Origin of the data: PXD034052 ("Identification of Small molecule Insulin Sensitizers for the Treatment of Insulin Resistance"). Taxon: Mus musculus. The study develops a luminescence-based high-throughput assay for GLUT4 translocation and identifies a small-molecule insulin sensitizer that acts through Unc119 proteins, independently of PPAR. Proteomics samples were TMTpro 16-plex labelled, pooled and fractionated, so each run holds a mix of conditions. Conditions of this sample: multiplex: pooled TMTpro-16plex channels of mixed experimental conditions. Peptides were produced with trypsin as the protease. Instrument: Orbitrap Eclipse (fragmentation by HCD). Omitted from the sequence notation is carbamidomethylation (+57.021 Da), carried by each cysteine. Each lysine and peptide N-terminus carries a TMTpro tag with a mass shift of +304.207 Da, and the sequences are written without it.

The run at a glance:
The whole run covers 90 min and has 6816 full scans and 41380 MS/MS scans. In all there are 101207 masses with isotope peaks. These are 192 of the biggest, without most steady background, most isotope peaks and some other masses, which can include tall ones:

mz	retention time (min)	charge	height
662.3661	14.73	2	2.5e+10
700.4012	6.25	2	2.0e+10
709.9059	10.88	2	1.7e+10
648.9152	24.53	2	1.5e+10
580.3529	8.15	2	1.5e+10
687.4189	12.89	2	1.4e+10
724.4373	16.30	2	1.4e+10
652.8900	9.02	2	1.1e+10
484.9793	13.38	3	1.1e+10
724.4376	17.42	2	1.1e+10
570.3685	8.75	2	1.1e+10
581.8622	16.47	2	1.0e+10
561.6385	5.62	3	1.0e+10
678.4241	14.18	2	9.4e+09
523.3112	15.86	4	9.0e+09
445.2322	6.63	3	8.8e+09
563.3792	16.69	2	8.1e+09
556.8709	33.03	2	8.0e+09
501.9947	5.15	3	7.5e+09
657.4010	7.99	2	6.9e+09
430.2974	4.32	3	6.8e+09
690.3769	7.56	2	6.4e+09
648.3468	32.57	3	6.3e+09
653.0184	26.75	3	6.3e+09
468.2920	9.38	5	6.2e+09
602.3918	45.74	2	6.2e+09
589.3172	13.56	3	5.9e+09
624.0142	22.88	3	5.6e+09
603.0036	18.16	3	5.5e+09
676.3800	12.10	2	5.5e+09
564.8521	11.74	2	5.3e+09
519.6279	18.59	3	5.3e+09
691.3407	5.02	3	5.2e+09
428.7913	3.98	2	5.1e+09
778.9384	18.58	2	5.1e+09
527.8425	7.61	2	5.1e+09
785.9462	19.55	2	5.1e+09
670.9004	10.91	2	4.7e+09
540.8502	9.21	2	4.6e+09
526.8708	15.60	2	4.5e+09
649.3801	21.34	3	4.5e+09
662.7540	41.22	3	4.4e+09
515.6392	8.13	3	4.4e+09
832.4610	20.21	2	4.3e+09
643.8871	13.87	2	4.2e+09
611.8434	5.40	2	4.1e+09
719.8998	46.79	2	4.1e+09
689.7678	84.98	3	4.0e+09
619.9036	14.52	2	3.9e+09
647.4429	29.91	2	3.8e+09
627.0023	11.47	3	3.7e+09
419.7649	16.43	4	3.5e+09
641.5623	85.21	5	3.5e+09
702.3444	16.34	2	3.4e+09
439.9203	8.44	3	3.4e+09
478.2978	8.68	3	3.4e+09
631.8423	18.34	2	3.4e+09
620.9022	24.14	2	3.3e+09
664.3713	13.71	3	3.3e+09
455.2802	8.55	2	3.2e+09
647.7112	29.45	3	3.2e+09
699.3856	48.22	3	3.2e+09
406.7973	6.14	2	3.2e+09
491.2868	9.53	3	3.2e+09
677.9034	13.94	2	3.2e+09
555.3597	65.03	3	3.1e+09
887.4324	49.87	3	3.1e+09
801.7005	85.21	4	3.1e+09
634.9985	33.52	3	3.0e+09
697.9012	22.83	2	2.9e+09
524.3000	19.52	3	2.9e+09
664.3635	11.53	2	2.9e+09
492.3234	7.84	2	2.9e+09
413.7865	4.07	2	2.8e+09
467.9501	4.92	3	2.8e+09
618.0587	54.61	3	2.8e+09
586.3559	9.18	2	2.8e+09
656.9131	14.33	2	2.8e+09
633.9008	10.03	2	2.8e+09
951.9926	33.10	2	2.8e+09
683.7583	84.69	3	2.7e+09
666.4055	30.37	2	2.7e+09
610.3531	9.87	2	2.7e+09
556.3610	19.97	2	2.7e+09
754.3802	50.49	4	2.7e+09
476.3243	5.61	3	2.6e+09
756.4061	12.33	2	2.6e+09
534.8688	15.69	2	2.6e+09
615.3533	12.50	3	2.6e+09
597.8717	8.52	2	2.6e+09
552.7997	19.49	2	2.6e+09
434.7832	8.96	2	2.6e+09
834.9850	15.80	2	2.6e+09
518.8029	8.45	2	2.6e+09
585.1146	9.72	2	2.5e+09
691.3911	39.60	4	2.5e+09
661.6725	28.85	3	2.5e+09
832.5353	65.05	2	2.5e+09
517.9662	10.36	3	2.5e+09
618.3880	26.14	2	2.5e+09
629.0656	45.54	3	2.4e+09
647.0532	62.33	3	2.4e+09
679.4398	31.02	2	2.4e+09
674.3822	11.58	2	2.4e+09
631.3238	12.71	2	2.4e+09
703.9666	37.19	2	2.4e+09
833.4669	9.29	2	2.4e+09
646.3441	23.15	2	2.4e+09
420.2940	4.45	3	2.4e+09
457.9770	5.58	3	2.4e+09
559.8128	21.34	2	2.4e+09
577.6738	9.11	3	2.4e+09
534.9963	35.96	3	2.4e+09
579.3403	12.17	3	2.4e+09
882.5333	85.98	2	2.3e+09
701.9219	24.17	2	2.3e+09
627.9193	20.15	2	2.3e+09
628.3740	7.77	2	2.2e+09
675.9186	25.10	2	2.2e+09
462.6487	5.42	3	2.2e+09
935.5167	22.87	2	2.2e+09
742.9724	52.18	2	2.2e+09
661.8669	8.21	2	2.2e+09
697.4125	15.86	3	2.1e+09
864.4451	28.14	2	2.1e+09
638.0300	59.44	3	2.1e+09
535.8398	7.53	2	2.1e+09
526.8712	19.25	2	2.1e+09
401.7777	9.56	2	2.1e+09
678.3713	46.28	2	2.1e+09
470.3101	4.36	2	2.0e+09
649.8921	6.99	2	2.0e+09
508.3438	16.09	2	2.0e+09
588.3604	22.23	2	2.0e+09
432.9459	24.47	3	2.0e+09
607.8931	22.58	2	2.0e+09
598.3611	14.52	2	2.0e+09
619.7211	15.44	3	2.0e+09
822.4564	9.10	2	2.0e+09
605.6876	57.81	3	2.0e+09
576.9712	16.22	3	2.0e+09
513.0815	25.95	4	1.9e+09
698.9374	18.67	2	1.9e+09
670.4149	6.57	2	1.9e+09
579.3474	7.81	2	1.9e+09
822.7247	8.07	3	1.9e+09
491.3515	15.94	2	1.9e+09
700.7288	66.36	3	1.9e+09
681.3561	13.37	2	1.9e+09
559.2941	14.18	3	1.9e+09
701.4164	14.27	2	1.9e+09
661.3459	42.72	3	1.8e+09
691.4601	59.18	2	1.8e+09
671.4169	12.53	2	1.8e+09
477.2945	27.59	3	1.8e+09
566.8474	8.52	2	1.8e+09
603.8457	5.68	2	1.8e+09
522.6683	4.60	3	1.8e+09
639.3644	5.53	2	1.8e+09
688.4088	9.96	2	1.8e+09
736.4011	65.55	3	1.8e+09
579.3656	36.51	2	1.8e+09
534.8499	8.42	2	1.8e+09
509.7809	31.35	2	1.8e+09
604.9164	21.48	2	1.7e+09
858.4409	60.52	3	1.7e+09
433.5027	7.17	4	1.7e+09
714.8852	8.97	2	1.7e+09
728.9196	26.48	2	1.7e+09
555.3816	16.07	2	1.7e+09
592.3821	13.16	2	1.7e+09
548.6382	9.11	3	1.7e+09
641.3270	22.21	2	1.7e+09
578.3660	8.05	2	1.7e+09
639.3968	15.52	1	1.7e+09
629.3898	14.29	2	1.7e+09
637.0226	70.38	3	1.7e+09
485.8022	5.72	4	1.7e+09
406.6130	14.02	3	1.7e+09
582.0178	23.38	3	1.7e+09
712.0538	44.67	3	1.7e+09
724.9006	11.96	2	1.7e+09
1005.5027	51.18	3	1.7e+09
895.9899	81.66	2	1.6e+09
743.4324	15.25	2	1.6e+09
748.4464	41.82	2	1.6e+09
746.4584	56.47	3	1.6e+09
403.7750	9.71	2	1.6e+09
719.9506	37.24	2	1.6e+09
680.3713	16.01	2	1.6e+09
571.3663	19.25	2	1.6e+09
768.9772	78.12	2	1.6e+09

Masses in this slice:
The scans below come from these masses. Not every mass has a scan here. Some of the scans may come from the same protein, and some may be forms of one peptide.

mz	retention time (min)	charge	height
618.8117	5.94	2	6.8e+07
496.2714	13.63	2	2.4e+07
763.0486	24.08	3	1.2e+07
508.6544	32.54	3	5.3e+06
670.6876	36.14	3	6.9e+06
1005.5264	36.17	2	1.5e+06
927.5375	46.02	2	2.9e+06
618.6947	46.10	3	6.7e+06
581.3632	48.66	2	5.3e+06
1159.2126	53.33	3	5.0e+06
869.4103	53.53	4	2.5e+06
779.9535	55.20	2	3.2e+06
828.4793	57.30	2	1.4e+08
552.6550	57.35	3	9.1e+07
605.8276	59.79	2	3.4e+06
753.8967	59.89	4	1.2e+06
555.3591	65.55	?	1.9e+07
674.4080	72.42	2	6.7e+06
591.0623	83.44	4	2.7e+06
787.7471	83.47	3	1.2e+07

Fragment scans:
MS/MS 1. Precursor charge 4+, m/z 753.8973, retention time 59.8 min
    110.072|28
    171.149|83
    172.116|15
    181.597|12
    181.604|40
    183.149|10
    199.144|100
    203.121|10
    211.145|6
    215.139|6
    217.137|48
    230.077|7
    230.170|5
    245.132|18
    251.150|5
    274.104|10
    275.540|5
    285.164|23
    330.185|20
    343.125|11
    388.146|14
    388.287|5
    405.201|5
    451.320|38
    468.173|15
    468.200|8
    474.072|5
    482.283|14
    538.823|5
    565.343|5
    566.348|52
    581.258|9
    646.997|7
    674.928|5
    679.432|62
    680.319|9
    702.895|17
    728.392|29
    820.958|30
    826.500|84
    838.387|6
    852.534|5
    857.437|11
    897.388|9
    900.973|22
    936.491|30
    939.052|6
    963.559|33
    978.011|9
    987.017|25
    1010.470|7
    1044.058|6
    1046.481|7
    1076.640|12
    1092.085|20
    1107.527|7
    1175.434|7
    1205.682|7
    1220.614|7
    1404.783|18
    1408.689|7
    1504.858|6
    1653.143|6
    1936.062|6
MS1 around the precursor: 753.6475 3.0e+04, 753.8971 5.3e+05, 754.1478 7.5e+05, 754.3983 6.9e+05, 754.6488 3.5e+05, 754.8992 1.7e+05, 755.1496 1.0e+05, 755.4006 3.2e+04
Likeliest peptide: unknown

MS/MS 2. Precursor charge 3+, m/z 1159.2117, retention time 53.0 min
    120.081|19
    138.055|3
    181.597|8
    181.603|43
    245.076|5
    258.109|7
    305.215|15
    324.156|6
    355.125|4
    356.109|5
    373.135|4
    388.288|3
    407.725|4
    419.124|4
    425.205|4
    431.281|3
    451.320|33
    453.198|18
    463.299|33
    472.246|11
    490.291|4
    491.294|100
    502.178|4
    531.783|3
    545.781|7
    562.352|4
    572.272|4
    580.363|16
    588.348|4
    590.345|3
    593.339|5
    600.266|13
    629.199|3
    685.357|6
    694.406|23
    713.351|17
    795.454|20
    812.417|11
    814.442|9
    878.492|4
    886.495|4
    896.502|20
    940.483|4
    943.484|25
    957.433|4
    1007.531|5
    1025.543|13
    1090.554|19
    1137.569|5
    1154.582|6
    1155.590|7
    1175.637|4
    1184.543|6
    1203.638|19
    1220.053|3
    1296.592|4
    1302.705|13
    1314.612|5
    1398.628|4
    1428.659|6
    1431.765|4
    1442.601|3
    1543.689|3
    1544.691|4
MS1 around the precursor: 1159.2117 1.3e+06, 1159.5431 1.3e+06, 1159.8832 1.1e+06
Likeliest peptide: WPPEEFLVQEDEQDNCEETTNEK at M+1 (confidence 98%)
Protein: Protein LBH (Lbh, Q9CX60)
Ions assigned: imm F 120.081; int ED 245.076; int QE 258.109; whole tag 305.215; int PPE 324.156; int QED-H2O 355.125; int QED 373.135; int CEE 419.124; y1 451.320; int PPEE 453.198; a1 463.299; b1 491.294; int QEDE 502.178; y2-H2O 562.352; y2 580.363; b2 588.348; int PPEEF 600.266; y3 694.406; int PPEEFL 713.351; y4 795.454; b4 814.442; y5-H2O 878.492; y5 896.502; b5 943.484; y6-H2O 1007.531; y6 1025.543; b6 1090.554; y7-NH3 1137.569; y7 1154.582; y7 isotope 1155.590; a7 1175.637; b7 1203.638; b8 1302.705; y8 1314.612; y9 1428.659; y10 1543.689; y10 isotope 1544.691

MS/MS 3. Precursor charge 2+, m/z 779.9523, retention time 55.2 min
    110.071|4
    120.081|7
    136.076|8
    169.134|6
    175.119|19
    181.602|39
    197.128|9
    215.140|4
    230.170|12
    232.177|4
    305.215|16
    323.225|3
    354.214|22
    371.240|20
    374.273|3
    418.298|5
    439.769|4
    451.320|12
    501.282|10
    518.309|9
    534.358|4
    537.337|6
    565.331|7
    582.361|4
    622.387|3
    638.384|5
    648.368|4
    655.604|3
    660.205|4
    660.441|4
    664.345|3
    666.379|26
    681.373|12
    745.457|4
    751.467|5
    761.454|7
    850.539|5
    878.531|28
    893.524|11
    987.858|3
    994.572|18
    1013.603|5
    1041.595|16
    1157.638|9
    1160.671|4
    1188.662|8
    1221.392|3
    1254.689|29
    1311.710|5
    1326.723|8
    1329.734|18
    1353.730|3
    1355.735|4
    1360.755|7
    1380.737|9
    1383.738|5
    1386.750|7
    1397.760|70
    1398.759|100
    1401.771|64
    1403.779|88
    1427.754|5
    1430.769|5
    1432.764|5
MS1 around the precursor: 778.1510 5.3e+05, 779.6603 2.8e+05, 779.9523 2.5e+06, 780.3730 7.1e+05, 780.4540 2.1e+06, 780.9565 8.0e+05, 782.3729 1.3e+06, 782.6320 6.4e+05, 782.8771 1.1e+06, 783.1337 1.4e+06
Likeliest peptide: PYTIVYFPVR (confidence 99%)
Protein: Glutathione S-transferase P 1 (Gstp1, P19157)
Ions assigned: imm F 120.081; imm Y 136.076; y1 175.119; whole tag 305.215; y3-NH3 354.214; y3 371.240; a1 374.273; y4-NH3 501.282; y4 518.309; a2 537.337; b2 565.331; a3 638.384; b3-H2O 648.368; y5-NH3 664.345; b3 666.379; y5 681.373; b4-H2O 761.454; a5 850.539; b5 878.531; y7 893.524; y8 994.572; a6 1013.603; b6 1041.595; y9 1157.638; a7 1160.671; b7 1188.662

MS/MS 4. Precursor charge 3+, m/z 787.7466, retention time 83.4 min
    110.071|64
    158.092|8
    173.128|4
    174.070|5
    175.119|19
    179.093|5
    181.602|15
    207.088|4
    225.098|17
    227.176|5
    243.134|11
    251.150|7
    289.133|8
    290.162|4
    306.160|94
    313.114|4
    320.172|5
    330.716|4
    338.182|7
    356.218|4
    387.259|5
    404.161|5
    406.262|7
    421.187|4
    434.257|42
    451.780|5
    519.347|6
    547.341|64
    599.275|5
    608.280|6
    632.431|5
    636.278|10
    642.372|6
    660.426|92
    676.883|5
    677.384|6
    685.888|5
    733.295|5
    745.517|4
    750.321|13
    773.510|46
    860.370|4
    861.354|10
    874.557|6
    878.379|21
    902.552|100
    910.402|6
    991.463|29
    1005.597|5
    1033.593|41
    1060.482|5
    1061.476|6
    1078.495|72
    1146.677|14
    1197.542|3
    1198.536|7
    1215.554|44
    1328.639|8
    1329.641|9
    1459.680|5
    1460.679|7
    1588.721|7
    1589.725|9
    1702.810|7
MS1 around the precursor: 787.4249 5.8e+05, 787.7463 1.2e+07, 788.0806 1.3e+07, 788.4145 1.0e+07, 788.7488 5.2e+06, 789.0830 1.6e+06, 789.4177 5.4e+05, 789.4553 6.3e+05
Likeliest peptide: EILLEMIHSIQNSQDMR (confidence 99%)
Protein: BAG family molecular chaperone regulator 2 (Bag2, Q91YN9)
Ions assigned: imm H 110.071; y1-NH3 158.092; y1 175.119; int HS-H2O 207.088; int HS 225.098; int IL 227.176; int LE 243.134; int IH 251.150; y2-NH3 289.133; y2 306.160; int IHS-H2O 320.172; int IHS 338.182; int LLE 356.218; y3-NH3 404.161; a1 406.262; y3 421.187; b1 434.257; a2 519.347; b2 547.341; y10-H2O++ 599.275; y10++ 608.280; a3 632.431; y5 636.278; b8++ 642.372; b3 660.426; b9-H2O++ 676.883; b9-H2O++ isotope 677.384; b9++ 685.888; y6-NH3 733.295; a4 745.517; y6 750.321; b4 773.510; y7-H2O 860.370; y7-NH3 861.354; a5 874.557; y7 878.379; b5 902.552; y8 991.463; a6 1005.597; b6 1033.593; y9-H2O 1060.482; y9-NH3 1061.476; y9 1078.495; b7 1146.677; y10-H2O 1197.542; y10-NH3 1198.536; y10 1215.554; y11 1328.639; y11 isotope 1329.641; y12 1459.680; y12 isotope 1460.679; y13 1588.721; y13 isotope 1589.725

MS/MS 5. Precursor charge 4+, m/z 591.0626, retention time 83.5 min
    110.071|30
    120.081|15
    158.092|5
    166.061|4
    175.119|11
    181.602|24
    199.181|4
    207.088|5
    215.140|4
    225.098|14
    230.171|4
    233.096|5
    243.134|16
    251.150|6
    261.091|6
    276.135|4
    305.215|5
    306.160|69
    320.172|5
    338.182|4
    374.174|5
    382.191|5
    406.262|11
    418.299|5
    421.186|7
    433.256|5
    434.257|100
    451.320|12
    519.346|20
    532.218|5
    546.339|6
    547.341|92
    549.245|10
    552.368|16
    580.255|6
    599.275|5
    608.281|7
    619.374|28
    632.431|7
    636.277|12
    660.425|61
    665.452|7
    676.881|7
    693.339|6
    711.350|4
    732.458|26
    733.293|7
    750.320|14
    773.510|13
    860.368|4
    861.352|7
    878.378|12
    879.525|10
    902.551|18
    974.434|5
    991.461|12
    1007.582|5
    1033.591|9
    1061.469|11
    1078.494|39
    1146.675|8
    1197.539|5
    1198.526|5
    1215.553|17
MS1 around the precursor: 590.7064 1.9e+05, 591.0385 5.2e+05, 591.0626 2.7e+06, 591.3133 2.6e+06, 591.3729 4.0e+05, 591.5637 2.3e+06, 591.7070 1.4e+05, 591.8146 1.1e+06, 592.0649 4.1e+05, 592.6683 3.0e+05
The same neutral mass as scan 4, in a different charge state and at about the same time. Recurring here: that scan's y3, y5, y6, y7, y8, y9, y10 and y10++.
Likeliest peptide: EILLEMIHSIQNSQDMR (confidence 99%)
Protein: BAG family molecular chaperone regulator 2 (Bag2, Q91YN9)
Ions assigned: imm H 110.071; y1-NH3 158.092; y1 175.119; int HS-H2O 207.088; int LE-CO 215.140; int HS 225.098; int EM-CO 233.096; int LE 243.134; int IH 251.150; int EM 261.091; whole tag 305.215; y2 306.160; int IHS-H2O 320.172; int IHS 338.182; int LEM 374.174; int MIH 382.191; a1 406.262; y3 421.186; b1 434.257; a2 519.346; y4-NH3 532.218; b2 547.341; y4 549.245; y10-H2O++ 599.275; y10++ 608.281; a3 632.431; y5 636.277; b3 660.425; b9-H2O++ 676.881; y6-NH3 733.293; y6 750.320; b4 773.510; y7-H2O 860.368; y7-NH3 861.352; y7 878.378; b5 902.551; y8-NH3 974.434; y8 991.461; b6 1033.591; y9-NH3 1061.469; y9 1078.494; b7 1146.675; y10-H2O 1197.539; y10-NH3 1198.526; y10 1215.553

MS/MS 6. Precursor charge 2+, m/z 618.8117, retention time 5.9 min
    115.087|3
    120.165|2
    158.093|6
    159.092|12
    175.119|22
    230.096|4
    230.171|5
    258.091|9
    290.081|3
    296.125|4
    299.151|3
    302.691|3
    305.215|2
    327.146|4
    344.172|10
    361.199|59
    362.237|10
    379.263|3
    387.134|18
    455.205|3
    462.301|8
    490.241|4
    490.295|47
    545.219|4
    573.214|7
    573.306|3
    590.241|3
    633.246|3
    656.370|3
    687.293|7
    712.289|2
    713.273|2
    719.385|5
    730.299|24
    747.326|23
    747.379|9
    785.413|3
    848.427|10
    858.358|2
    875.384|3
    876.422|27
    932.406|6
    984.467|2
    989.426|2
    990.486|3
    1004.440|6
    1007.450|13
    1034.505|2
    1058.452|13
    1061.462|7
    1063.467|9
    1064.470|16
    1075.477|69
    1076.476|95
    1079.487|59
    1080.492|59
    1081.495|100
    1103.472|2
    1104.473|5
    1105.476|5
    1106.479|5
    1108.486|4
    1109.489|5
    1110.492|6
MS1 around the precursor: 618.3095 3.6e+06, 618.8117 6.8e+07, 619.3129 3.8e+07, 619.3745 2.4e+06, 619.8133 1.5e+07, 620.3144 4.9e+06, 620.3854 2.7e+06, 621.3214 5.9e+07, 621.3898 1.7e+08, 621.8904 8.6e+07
Likeliest peptide: GQPCEWR (confidence 98%)
Protein: Endoplasmic reticulum transmembrane helix translocase (Atp13a1, Q9EPE9)
Ions assigned: y1-NH3 158.093; imm W 159.092; y1 175.119; whole tag 305.215; y2-NH3 344.172; y2 361.199; b1 362.237; int PCE 387.134; a2 462.301; y3 490.241; b2 490.295; int PCEW 573.214; y4-NH3 633.246; a4 719.385; y5-NH3 730.299; y5 747.326; b4 747.379; a5 848.427; y6-NH3 858.358; y6 875.384; b5 876.422

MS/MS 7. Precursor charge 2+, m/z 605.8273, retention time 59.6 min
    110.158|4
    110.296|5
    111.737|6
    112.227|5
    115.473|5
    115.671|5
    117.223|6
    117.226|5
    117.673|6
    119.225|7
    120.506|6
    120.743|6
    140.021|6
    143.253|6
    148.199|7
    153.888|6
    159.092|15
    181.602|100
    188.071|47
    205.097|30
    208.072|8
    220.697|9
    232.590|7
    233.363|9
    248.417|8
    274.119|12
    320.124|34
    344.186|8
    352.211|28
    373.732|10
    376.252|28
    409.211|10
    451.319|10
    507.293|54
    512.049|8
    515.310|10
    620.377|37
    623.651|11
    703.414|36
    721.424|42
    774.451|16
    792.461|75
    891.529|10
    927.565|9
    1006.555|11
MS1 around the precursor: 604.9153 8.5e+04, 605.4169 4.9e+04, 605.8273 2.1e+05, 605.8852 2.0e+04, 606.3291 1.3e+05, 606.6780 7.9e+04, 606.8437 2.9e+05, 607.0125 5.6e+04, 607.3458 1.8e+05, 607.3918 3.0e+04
Likeliest peptide: AMLTAVDW (confidence 99%)
Protein: Endoplasmic reticulum transmembrane helix translocase (Atp13a1, Q9EPE9)
Ions assigned: imm W 159.092; y1 205.097; y2 320.124; b1 376.252; b2 507.293; b3 620.377; b4-H2O 703.414; b4 721.424; b5-H2O 774.451; b5 792.461; b6 891.529; b7 1006.555

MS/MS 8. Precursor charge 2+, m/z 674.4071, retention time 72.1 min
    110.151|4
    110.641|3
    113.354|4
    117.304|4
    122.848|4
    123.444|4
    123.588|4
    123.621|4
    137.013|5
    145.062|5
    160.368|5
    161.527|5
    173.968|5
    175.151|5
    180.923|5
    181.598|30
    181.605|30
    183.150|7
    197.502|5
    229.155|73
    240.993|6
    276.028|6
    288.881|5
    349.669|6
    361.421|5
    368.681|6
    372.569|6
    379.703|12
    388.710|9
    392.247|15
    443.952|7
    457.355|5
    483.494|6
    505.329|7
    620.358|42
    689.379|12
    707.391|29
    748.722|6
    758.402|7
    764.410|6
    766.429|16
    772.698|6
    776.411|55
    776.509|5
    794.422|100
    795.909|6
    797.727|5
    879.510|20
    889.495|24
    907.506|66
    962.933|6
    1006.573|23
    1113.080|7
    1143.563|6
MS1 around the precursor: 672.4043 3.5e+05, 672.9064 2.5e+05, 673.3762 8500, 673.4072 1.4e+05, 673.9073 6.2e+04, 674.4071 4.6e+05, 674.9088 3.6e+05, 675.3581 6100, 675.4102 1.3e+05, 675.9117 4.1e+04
Likeliest peptide: SIDSSIVLPL (confidence 99%)
Protein: Endoplasmic reticulum transmembrane helix translocase (Atp13a1, Q9EPE9)
Ions assigned: y2 229.155; b1 392.247; b2 505.329; b3 620.358; b4-H2O 689.379; b4 707.391; a5 766.429; b5-H2O 776.411; b5 794.422; a6 879.510; b6-H2O 889.495; b6 907.506; b7 1006.573

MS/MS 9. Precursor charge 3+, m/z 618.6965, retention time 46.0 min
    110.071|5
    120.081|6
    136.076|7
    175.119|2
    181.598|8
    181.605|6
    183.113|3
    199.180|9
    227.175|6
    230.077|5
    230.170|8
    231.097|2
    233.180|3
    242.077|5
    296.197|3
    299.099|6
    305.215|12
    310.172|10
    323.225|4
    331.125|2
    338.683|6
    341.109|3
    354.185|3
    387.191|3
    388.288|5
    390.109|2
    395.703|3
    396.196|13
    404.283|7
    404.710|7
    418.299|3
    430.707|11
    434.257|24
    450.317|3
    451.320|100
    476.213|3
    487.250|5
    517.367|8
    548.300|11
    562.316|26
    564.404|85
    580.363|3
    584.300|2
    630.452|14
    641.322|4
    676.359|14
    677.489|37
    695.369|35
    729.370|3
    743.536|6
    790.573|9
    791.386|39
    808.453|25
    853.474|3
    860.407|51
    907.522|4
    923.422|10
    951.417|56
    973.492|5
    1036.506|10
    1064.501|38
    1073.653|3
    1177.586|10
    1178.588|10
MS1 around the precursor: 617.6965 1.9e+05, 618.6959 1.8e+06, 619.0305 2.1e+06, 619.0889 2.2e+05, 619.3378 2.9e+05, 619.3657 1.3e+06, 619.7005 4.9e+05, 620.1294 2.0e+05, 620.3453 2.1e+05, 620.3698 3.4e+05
Likeliest peptide: EQGGDCLLLLK (confidence 99%)
Protein: Kinetochore-associated protein 1 (Kntc1, Q8C3Y4)
Ions assigned: int LL-CO 199.180; int LL 227.175; int GGD 230.077; whole tag 305.215; int GGDC 390.109; b1 434.257; y1 451.320; b2 562.316; y2 564.404; b4 676.359; y3 677.489; y4 790.573; b5 791.386; a6 923.422; b6 951.417; a7 1036.506; b7 1064.501; b8 1177.586; b8 isotope 1178.588

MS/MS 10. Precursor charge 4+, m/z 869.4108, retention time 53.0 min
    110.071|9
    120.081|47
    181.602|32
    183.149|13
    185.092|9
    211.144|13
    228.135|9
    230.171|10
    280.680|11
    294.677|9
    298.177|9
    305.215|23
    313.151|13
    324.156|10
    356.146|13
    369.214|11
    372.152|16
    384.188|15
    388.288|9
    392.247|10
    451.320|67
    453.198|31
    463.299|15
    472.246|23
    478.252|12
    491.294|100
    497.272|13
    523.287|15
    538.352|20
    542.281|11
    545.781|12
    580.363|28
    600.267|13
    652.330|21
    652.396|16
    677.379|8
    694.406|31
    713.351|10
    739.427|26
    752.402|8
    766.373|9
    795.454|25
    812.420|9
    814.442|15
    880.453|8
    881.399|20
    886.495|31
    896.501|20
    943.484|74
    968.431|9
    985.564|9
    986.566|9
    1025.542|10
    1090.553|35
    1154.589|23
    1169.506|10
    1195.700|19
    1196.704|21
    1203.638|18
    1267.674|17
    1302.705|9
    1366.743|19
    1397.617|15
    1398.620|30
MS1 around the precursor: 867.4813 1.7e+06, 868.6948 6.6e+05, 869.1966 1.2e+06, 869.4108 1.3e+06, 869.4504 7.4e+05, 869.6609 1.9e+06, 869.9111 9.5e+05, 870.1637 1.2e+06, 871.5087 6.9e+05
Likeliest peptide: WPPEEFLVQEDEQDNCEETTNEK (confidence 99%)
Protein: Protein LBH (Lbh, Q9CX60)
Ions assigned: imm F 120.081; int VQ 228.135; whole tag 305.215; int PPE 324.156; int PEE 356.146; y1 451.320; int PPEE 453.198; a1 463.299; b1 491.294; y2 580.363; int PPEEF 600.267; y3-NH3 677.379; y3 694.406; int PPEEFL 713.351; y4 795.454; b4 814.442; y5 896.501; b5 943.484; y6 1025.542; b6 1090.553; y7 1154.589; b7 1203.638; b8 1302.705

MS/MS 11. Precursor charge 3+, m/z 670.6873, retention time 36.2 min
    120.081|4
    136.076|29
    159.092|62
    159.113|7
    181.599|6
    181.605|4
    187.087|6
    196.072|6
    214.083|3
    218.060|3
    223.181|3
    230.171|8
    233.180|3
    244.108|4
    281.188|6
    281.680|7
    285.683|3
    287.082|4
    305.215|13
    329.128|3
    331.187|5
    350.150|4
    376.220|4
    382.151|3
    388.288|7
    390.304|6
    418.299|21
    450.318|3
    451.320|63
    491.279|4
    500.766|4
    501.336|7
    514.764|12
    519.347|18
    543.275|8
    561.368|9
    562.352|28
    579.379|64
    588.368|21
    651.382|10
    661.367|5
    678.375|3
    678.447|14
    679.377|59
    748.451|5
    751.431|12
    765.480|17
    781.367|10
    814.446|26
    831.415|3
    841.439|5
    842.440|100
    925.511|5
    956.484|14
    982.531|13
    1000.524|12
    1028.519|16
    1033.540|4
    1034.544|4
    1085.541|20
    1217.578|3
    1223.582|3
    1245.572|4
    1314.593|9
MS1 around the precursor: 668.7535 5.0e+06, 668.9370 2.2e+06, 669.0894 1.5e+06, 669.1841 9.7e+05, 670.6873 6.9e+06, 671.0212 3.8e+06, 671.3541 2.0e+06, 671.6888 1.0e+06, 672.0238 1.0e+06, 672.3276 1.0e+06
Likeliest peptide: LTCYWGCSVQK (confidence 99%)
Protein: Cell growth regulator with RING finger domain protein 1 (Cgrrf1, Q8BMJ7)
Ions assigned: imm Y 136.076; imm W 159.092; int GC 218.060; int WG 244.108; y2-NH3++ 281.680; whole tag 305.215; int YW 350.150; a1 390.304; b1 418.299; y1 451.320; b2-H2O 501.336; b2 519.347; y2-H2O 561.368; y2-NH3 562.352; y2 579.379; a3 651.382; b3-H2O 661.367; y3 678.447; b3 679.377; y4-NH3 748.451; y4 765.480; a4 814.446; b4 842.440; y5 925.511; y6 982.531; a5 1000.524; b5 1028.519; b6 1085.541; a7 1217.578; b7 1245.572; b8-H2O 1314.593

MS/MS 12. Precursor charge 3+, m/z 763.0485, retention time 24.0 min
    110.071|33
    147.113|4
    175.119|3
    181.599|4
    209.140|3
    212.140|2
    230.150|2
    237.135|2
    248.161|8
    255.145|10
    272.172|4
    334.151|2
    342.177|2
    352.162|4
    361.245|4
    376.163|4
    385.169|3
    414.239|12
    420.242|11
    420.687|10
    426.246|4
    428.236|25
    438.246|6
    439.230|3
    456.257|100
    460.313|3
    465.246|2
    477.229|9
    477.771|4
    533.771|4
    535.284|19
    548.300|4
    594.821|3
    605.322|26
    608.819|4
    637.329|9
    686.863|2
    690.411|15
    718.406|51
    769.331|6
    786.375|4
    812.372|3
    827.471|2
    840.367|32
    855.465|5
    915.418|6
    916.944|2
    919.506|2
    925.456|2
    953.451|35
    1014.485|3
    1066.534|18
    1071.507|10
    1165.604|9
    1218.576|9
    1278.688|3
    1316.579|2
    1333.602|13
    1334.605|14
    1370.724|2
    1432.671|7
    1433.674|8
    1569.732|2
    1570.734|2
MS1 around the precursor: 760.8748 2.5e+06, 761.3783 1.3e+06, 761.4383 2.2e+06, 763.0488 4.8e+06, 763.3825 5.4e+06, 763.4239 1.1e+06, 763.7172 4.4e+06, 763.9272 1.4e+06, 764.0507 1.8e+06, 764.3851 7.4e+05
Likeliest peptide: DQGLHVDFGVENTDPSPR (confidence 99%)
Protein: Guanine nucleotide exchange protein SMCR8 (Smcr8, Q3UMB5)
Ions assigned: imm H 110.071; y1 175.119; int HV-CO 209.140; int HV 237.135; y2-NH3 255.145; y2 272.172; y3-NH3 342.177; int HVD 352.162; b1 420.242; b5++ 428.236; y4-H2O 438.246; y4-NH3 439.230; y4 456.257; int LHVD 465.246; b6++ 477.771; b7++ 535.284; b2 548.300; b3 605.322; b8++ 608.819; b9++ 637.329; b10++ 686.863; a4 690.411; b4 718.406; y7 786.375; a5 827.471; b5 855.465; y8 915.418; y9 1014.485; y10 1071.507; y11 1218.576; y12-NH3 1316.579; y12 1333.602; y12 isotope 1334.605; y13 1432.671; y13 isotope 1433.674; y14 1569.732; y14 isotope 1570.734

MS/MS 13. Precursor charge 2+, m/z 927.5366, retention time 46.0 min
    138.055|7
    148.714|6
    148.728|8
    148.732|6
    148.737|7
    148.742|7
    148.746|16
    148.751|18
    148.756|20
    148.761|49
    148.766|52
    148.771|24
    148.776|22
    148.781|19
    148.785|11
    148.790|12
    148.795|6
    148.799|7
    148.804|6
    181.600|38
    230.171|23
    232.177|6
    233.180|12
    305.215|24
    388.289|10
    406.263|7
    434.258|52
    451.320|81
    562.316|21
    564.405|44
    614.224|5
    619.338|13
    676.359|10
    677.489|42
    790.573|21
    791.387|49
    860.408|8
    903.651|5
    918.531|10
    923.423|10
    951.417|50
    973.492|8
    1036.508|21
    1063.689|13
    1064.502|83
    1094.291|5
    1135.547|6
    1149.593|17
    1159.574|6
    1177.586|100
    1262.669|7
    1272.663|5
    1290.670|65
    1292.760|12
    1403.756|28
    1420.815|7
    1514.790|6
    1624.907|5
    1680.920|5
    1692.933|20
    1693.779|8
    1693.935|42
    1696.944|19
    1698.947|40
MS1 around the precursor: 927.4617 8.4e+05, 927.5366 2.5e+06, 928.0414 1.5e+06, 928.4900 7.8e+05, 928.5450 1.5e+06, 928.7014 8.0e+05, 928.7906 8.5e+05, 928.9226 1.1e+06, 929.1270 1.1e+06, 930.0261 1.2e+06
Same neutral mass as scan 9, in a different charge state and at about the same time. The peaks in common include scan 9's b5, b6, b7, b8, y1, y2, y3 and y4.
Likeliest peptide: EQGGDCLLLLK (confidence 99%)
Protein: Kinetochore-associated protein 1 (Kntc1, Q8C3Y4)
Ions assigned: whole tag 305.215; a1 406.263; b1 434.258; y1 451.320; b2 562.316; y2 564.405; b3 619.338; b4 676.359; y3 677.489; y4 790.573; b5 791.387; y5 903.651; precursor-H2O++ 918.531; a6 923.423; b6 951.417; a7 1036.508; y6 1063.689; b7 1064.502; a8 1149.593; b8-H2O 1159.574; b8 1177.586; a9 1262.669; b9-H2O 1272.663; b9 1290.670; y9 1292.760; b10 1403.756; y10 1420.815

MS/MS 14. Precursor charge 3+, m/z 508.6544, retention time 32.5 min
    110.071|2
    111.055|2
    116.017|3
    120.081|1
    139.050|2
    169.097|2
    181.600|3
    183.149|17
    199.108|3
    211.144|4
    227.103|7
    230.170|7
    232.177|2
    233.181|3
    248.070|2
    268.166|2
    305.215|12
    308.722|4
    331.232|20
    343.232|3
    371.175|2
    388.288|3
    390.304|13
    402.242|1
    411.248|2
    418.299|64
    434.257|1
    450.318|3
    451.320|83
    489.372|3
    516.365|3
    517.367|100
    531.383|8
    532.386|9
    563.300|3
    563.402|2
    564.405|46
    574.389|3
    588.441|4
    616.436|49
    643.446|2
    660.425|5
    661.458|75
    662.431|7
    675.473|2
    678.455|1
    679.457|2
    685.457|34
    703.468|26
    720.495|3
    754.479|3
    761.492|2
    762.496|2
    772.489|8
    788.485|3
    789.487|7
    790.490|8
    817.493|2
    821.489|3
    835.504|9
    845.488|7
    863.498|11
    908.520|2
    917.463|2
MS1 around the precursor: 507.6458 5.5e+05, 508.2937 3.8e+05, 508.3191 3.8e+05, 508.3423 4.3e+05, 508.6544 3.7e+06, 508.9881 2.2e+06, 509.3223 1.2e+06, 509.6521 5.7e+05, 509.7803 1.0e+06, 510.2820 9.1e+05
Likeliest peptide: IVVSCPLK (confidence 99%)
Protein: Endoplasmic reticulum transmembrane helix translocase (Atp13a1, Q9EPE9)
Ions assigned: int PL-CO 183.149; int PL 211.144; int SC 248.070; whole tag 305.215; y3++ 331.232; int CPL 371.175; a1 390.304; y4++ 411.248; b1 418.299; y1 451.320; a2 489.372; b2 517.367; y2 564.405; a3 588.441; b3 616.436; y3-H2O 643.446; y3 661.458; a4 675.473; b4-H2O 685.457; b4 703.468; y4 821.489; a5 835.504; b5-H2O 845.488; b5 863.498; y5 908.520

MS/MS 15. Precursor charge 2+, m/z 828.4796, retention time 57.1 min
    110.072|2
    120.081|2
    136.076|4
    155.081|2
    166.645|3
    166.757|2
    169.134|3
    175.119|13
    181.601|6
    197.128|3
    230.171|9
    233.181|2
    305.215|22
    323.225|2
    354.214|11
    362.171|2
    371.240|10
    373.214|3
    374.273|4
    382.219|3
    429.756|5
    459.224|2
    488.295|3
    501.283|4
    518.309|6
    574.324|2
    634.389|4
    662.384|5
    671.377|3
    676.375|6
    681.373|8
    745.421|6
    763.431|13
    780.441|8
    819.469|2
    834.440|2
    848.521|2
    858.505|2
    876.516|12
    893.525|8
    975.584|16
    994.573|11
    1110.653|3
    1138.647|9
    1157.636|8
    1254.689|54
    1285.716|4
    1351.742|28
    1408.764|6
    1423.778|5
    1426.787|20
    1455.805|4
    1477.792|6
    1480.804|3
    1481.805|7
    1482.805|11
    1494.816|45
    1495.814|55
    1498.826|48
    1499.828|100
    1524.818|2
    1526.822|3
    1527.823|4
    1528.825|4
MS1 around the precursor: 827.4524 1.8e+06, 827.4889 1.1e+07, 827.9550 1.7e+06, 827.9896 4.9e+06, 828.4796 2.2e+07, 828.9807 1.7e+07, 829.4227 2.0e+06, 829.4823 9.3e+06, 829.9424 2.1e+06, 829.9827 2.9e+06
Compared with scan 3, this peptide measures about 97.05 Da heavier. Recurring here: that scan's y1, y3, y4, y5, y7, y8 and y9. Moved by the same mass: scan 3's b2 to 662.384 (b3 here), b3 to 763.431 (b4 here), b5 to 975.584 (b6 here), b6 to 1138.647 (b7 here), b7 to 1285.716 (b8 here).
Likeliest peptide: PPYTIVYFPVR (confidence 99%)
Protein: Glutathione S-transferase P 1 (Gstp1, P19157)
Ions assigned: imm F 120.081; imm Y 136.076; y1 175.119; whole tag 305.215; y3-NH3 354.214; int PYT 362.171; y3 371.240; a1 374.273; y4-NH3 501.283; y4 518.309; int PYTIV 574.324; a3 634.389; b3 662.384; y5 681.373; b4-H2O 745.421; b4 763.431; y6 780.441; precursor-H2O++ 819.469; a5 848.521; b5-H2O 858.505; b5 876.516; y7 893.525; b6 975.584; y8 994.573; a7 1110.653; b7 1138.647; y9 1157.636; y10 1254.689; b8 1285.716

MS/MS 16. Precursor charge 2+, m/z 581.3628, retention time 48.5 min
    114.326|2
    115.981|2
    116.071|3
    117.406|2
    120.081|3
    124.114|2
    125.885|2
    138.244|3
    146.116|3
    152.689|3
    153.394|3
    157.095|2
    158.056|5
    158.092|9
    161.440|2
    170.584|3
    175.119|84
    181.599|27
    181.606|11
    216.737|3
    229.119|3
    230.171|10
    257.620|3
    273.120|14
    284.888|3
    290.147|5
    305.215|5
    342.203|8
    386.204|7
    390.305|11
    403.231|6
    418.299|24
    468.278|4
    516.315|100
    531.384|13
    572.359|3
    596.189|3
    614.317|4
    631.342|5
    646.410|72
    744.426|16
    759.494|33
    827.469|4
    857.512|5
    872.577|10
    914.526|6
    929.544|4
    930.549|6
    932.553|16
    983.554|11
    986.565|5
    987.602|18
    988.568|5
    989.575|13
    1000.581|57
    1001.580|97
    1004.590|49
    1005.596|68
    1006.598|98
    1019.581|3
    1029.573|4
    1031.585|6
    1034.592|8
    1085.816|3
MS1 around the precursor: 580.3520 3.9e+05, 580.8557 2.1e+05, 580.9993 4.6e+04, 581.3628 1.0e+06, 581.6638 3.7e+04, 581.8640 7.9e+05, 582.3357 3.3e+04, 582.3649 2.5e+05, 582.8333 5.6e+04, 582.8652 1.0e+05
Likeliest peptide: IIDLIDR (confidence 50%); LLDLIDR (confidence 50%)
Protein: Kinetochore-associated protein 1 (Kntc1, Q8C3Y4) (or a close relative)
Ions assigned for the first candidate: y1-NH3 158.092; y1 175.119; int ID 229.119; y2-NH3 273.120; y2 290.147; whole tag 305.215; int IDL 342.203; y3-NH3 386.204; a1 390.305; y3 403.231; b1 418.299; y4 516.315; b2 531.384; precursor-H2O++ 572.359; y5-NH3 614.317; y5 631.342; b3 646.410; y6 744.426; b4 759.494; b5 872.577; b6 987.602

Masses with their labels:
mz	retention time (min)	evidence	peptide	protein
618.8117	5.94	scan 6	GQPCEWR	Atp13a1
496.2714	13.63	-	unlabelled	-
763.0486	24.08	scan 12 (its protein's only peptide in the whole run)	DQGLHVDFGVENTDPSPR	Smcr8 (rests on one peptide)
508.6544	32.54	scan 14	IVVSCPLK	Atp13a1
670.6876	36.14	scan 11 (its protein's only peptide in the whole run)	LTCYWGCSVQK	Cgrrf1 (rests on one peptide)
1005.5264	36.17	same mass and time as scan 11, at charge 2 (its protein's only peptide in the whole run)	LTCYWGCSVQK	Cgrrf1 (rests on one peptide)
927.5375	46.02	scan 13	EQGGDCLLLLK	Kntc1
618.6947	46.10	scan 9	EQGGDCLLLLK	Kntc1
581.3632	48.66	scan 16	IIDLIDR (I or L uncertain)	Kntc1 (or a close relative)
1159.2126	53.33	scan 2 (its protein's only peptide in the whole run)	WPPEEFLVQEDEQDNCEETTNEK at M+1	Lbh (rests on one peptide)
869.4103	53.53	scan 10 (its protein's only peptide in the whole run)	WPPEEFLVQEDEQDNCEETTNEK	Lbh (rests on one peptide)
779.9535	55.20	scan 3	PYTIVYFPVR	Gstp1
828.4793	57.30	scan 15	PPYTIVYFPVR	Gstp1
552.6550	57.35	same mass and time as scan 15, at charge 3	PPYTIVYFPVR	Gstp1
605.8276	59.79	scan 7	AMLTAVDW	Atp13a1
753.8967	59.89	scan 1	unlabelled	-
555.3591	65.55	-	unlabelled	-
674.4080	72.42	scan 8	SIDSSIVLPL	Atp13a1
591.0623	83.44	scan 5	EILLEMIHSIQNSQDMR	Bag2
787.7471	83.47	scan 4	EILLEMIHSIQNSQDMR	Bag2

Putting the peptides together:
- Scans 3 and 15: 2 peptides of Glutathione S-transferase P 1 (Gstp1, P19157). These scans cover residues 2-12 of its 210 residues.
- Scans 6, 7, 8 and 14: 4 peptides of Endoplasmic reticulum transmembrane helix translocase (Atp13a1, Q9EPE9). These scans cover residues 590-597, 716-723 and 776-792 of its 1200 residues.
- Scans 9, 13 and 16: 2 peptides of Kinetochore-associated protein 1 (Kntc1, Q8C3Y4). These scans cover residues 899-916 of its 2207 residues. 1 of the peptides could also come from a close relative.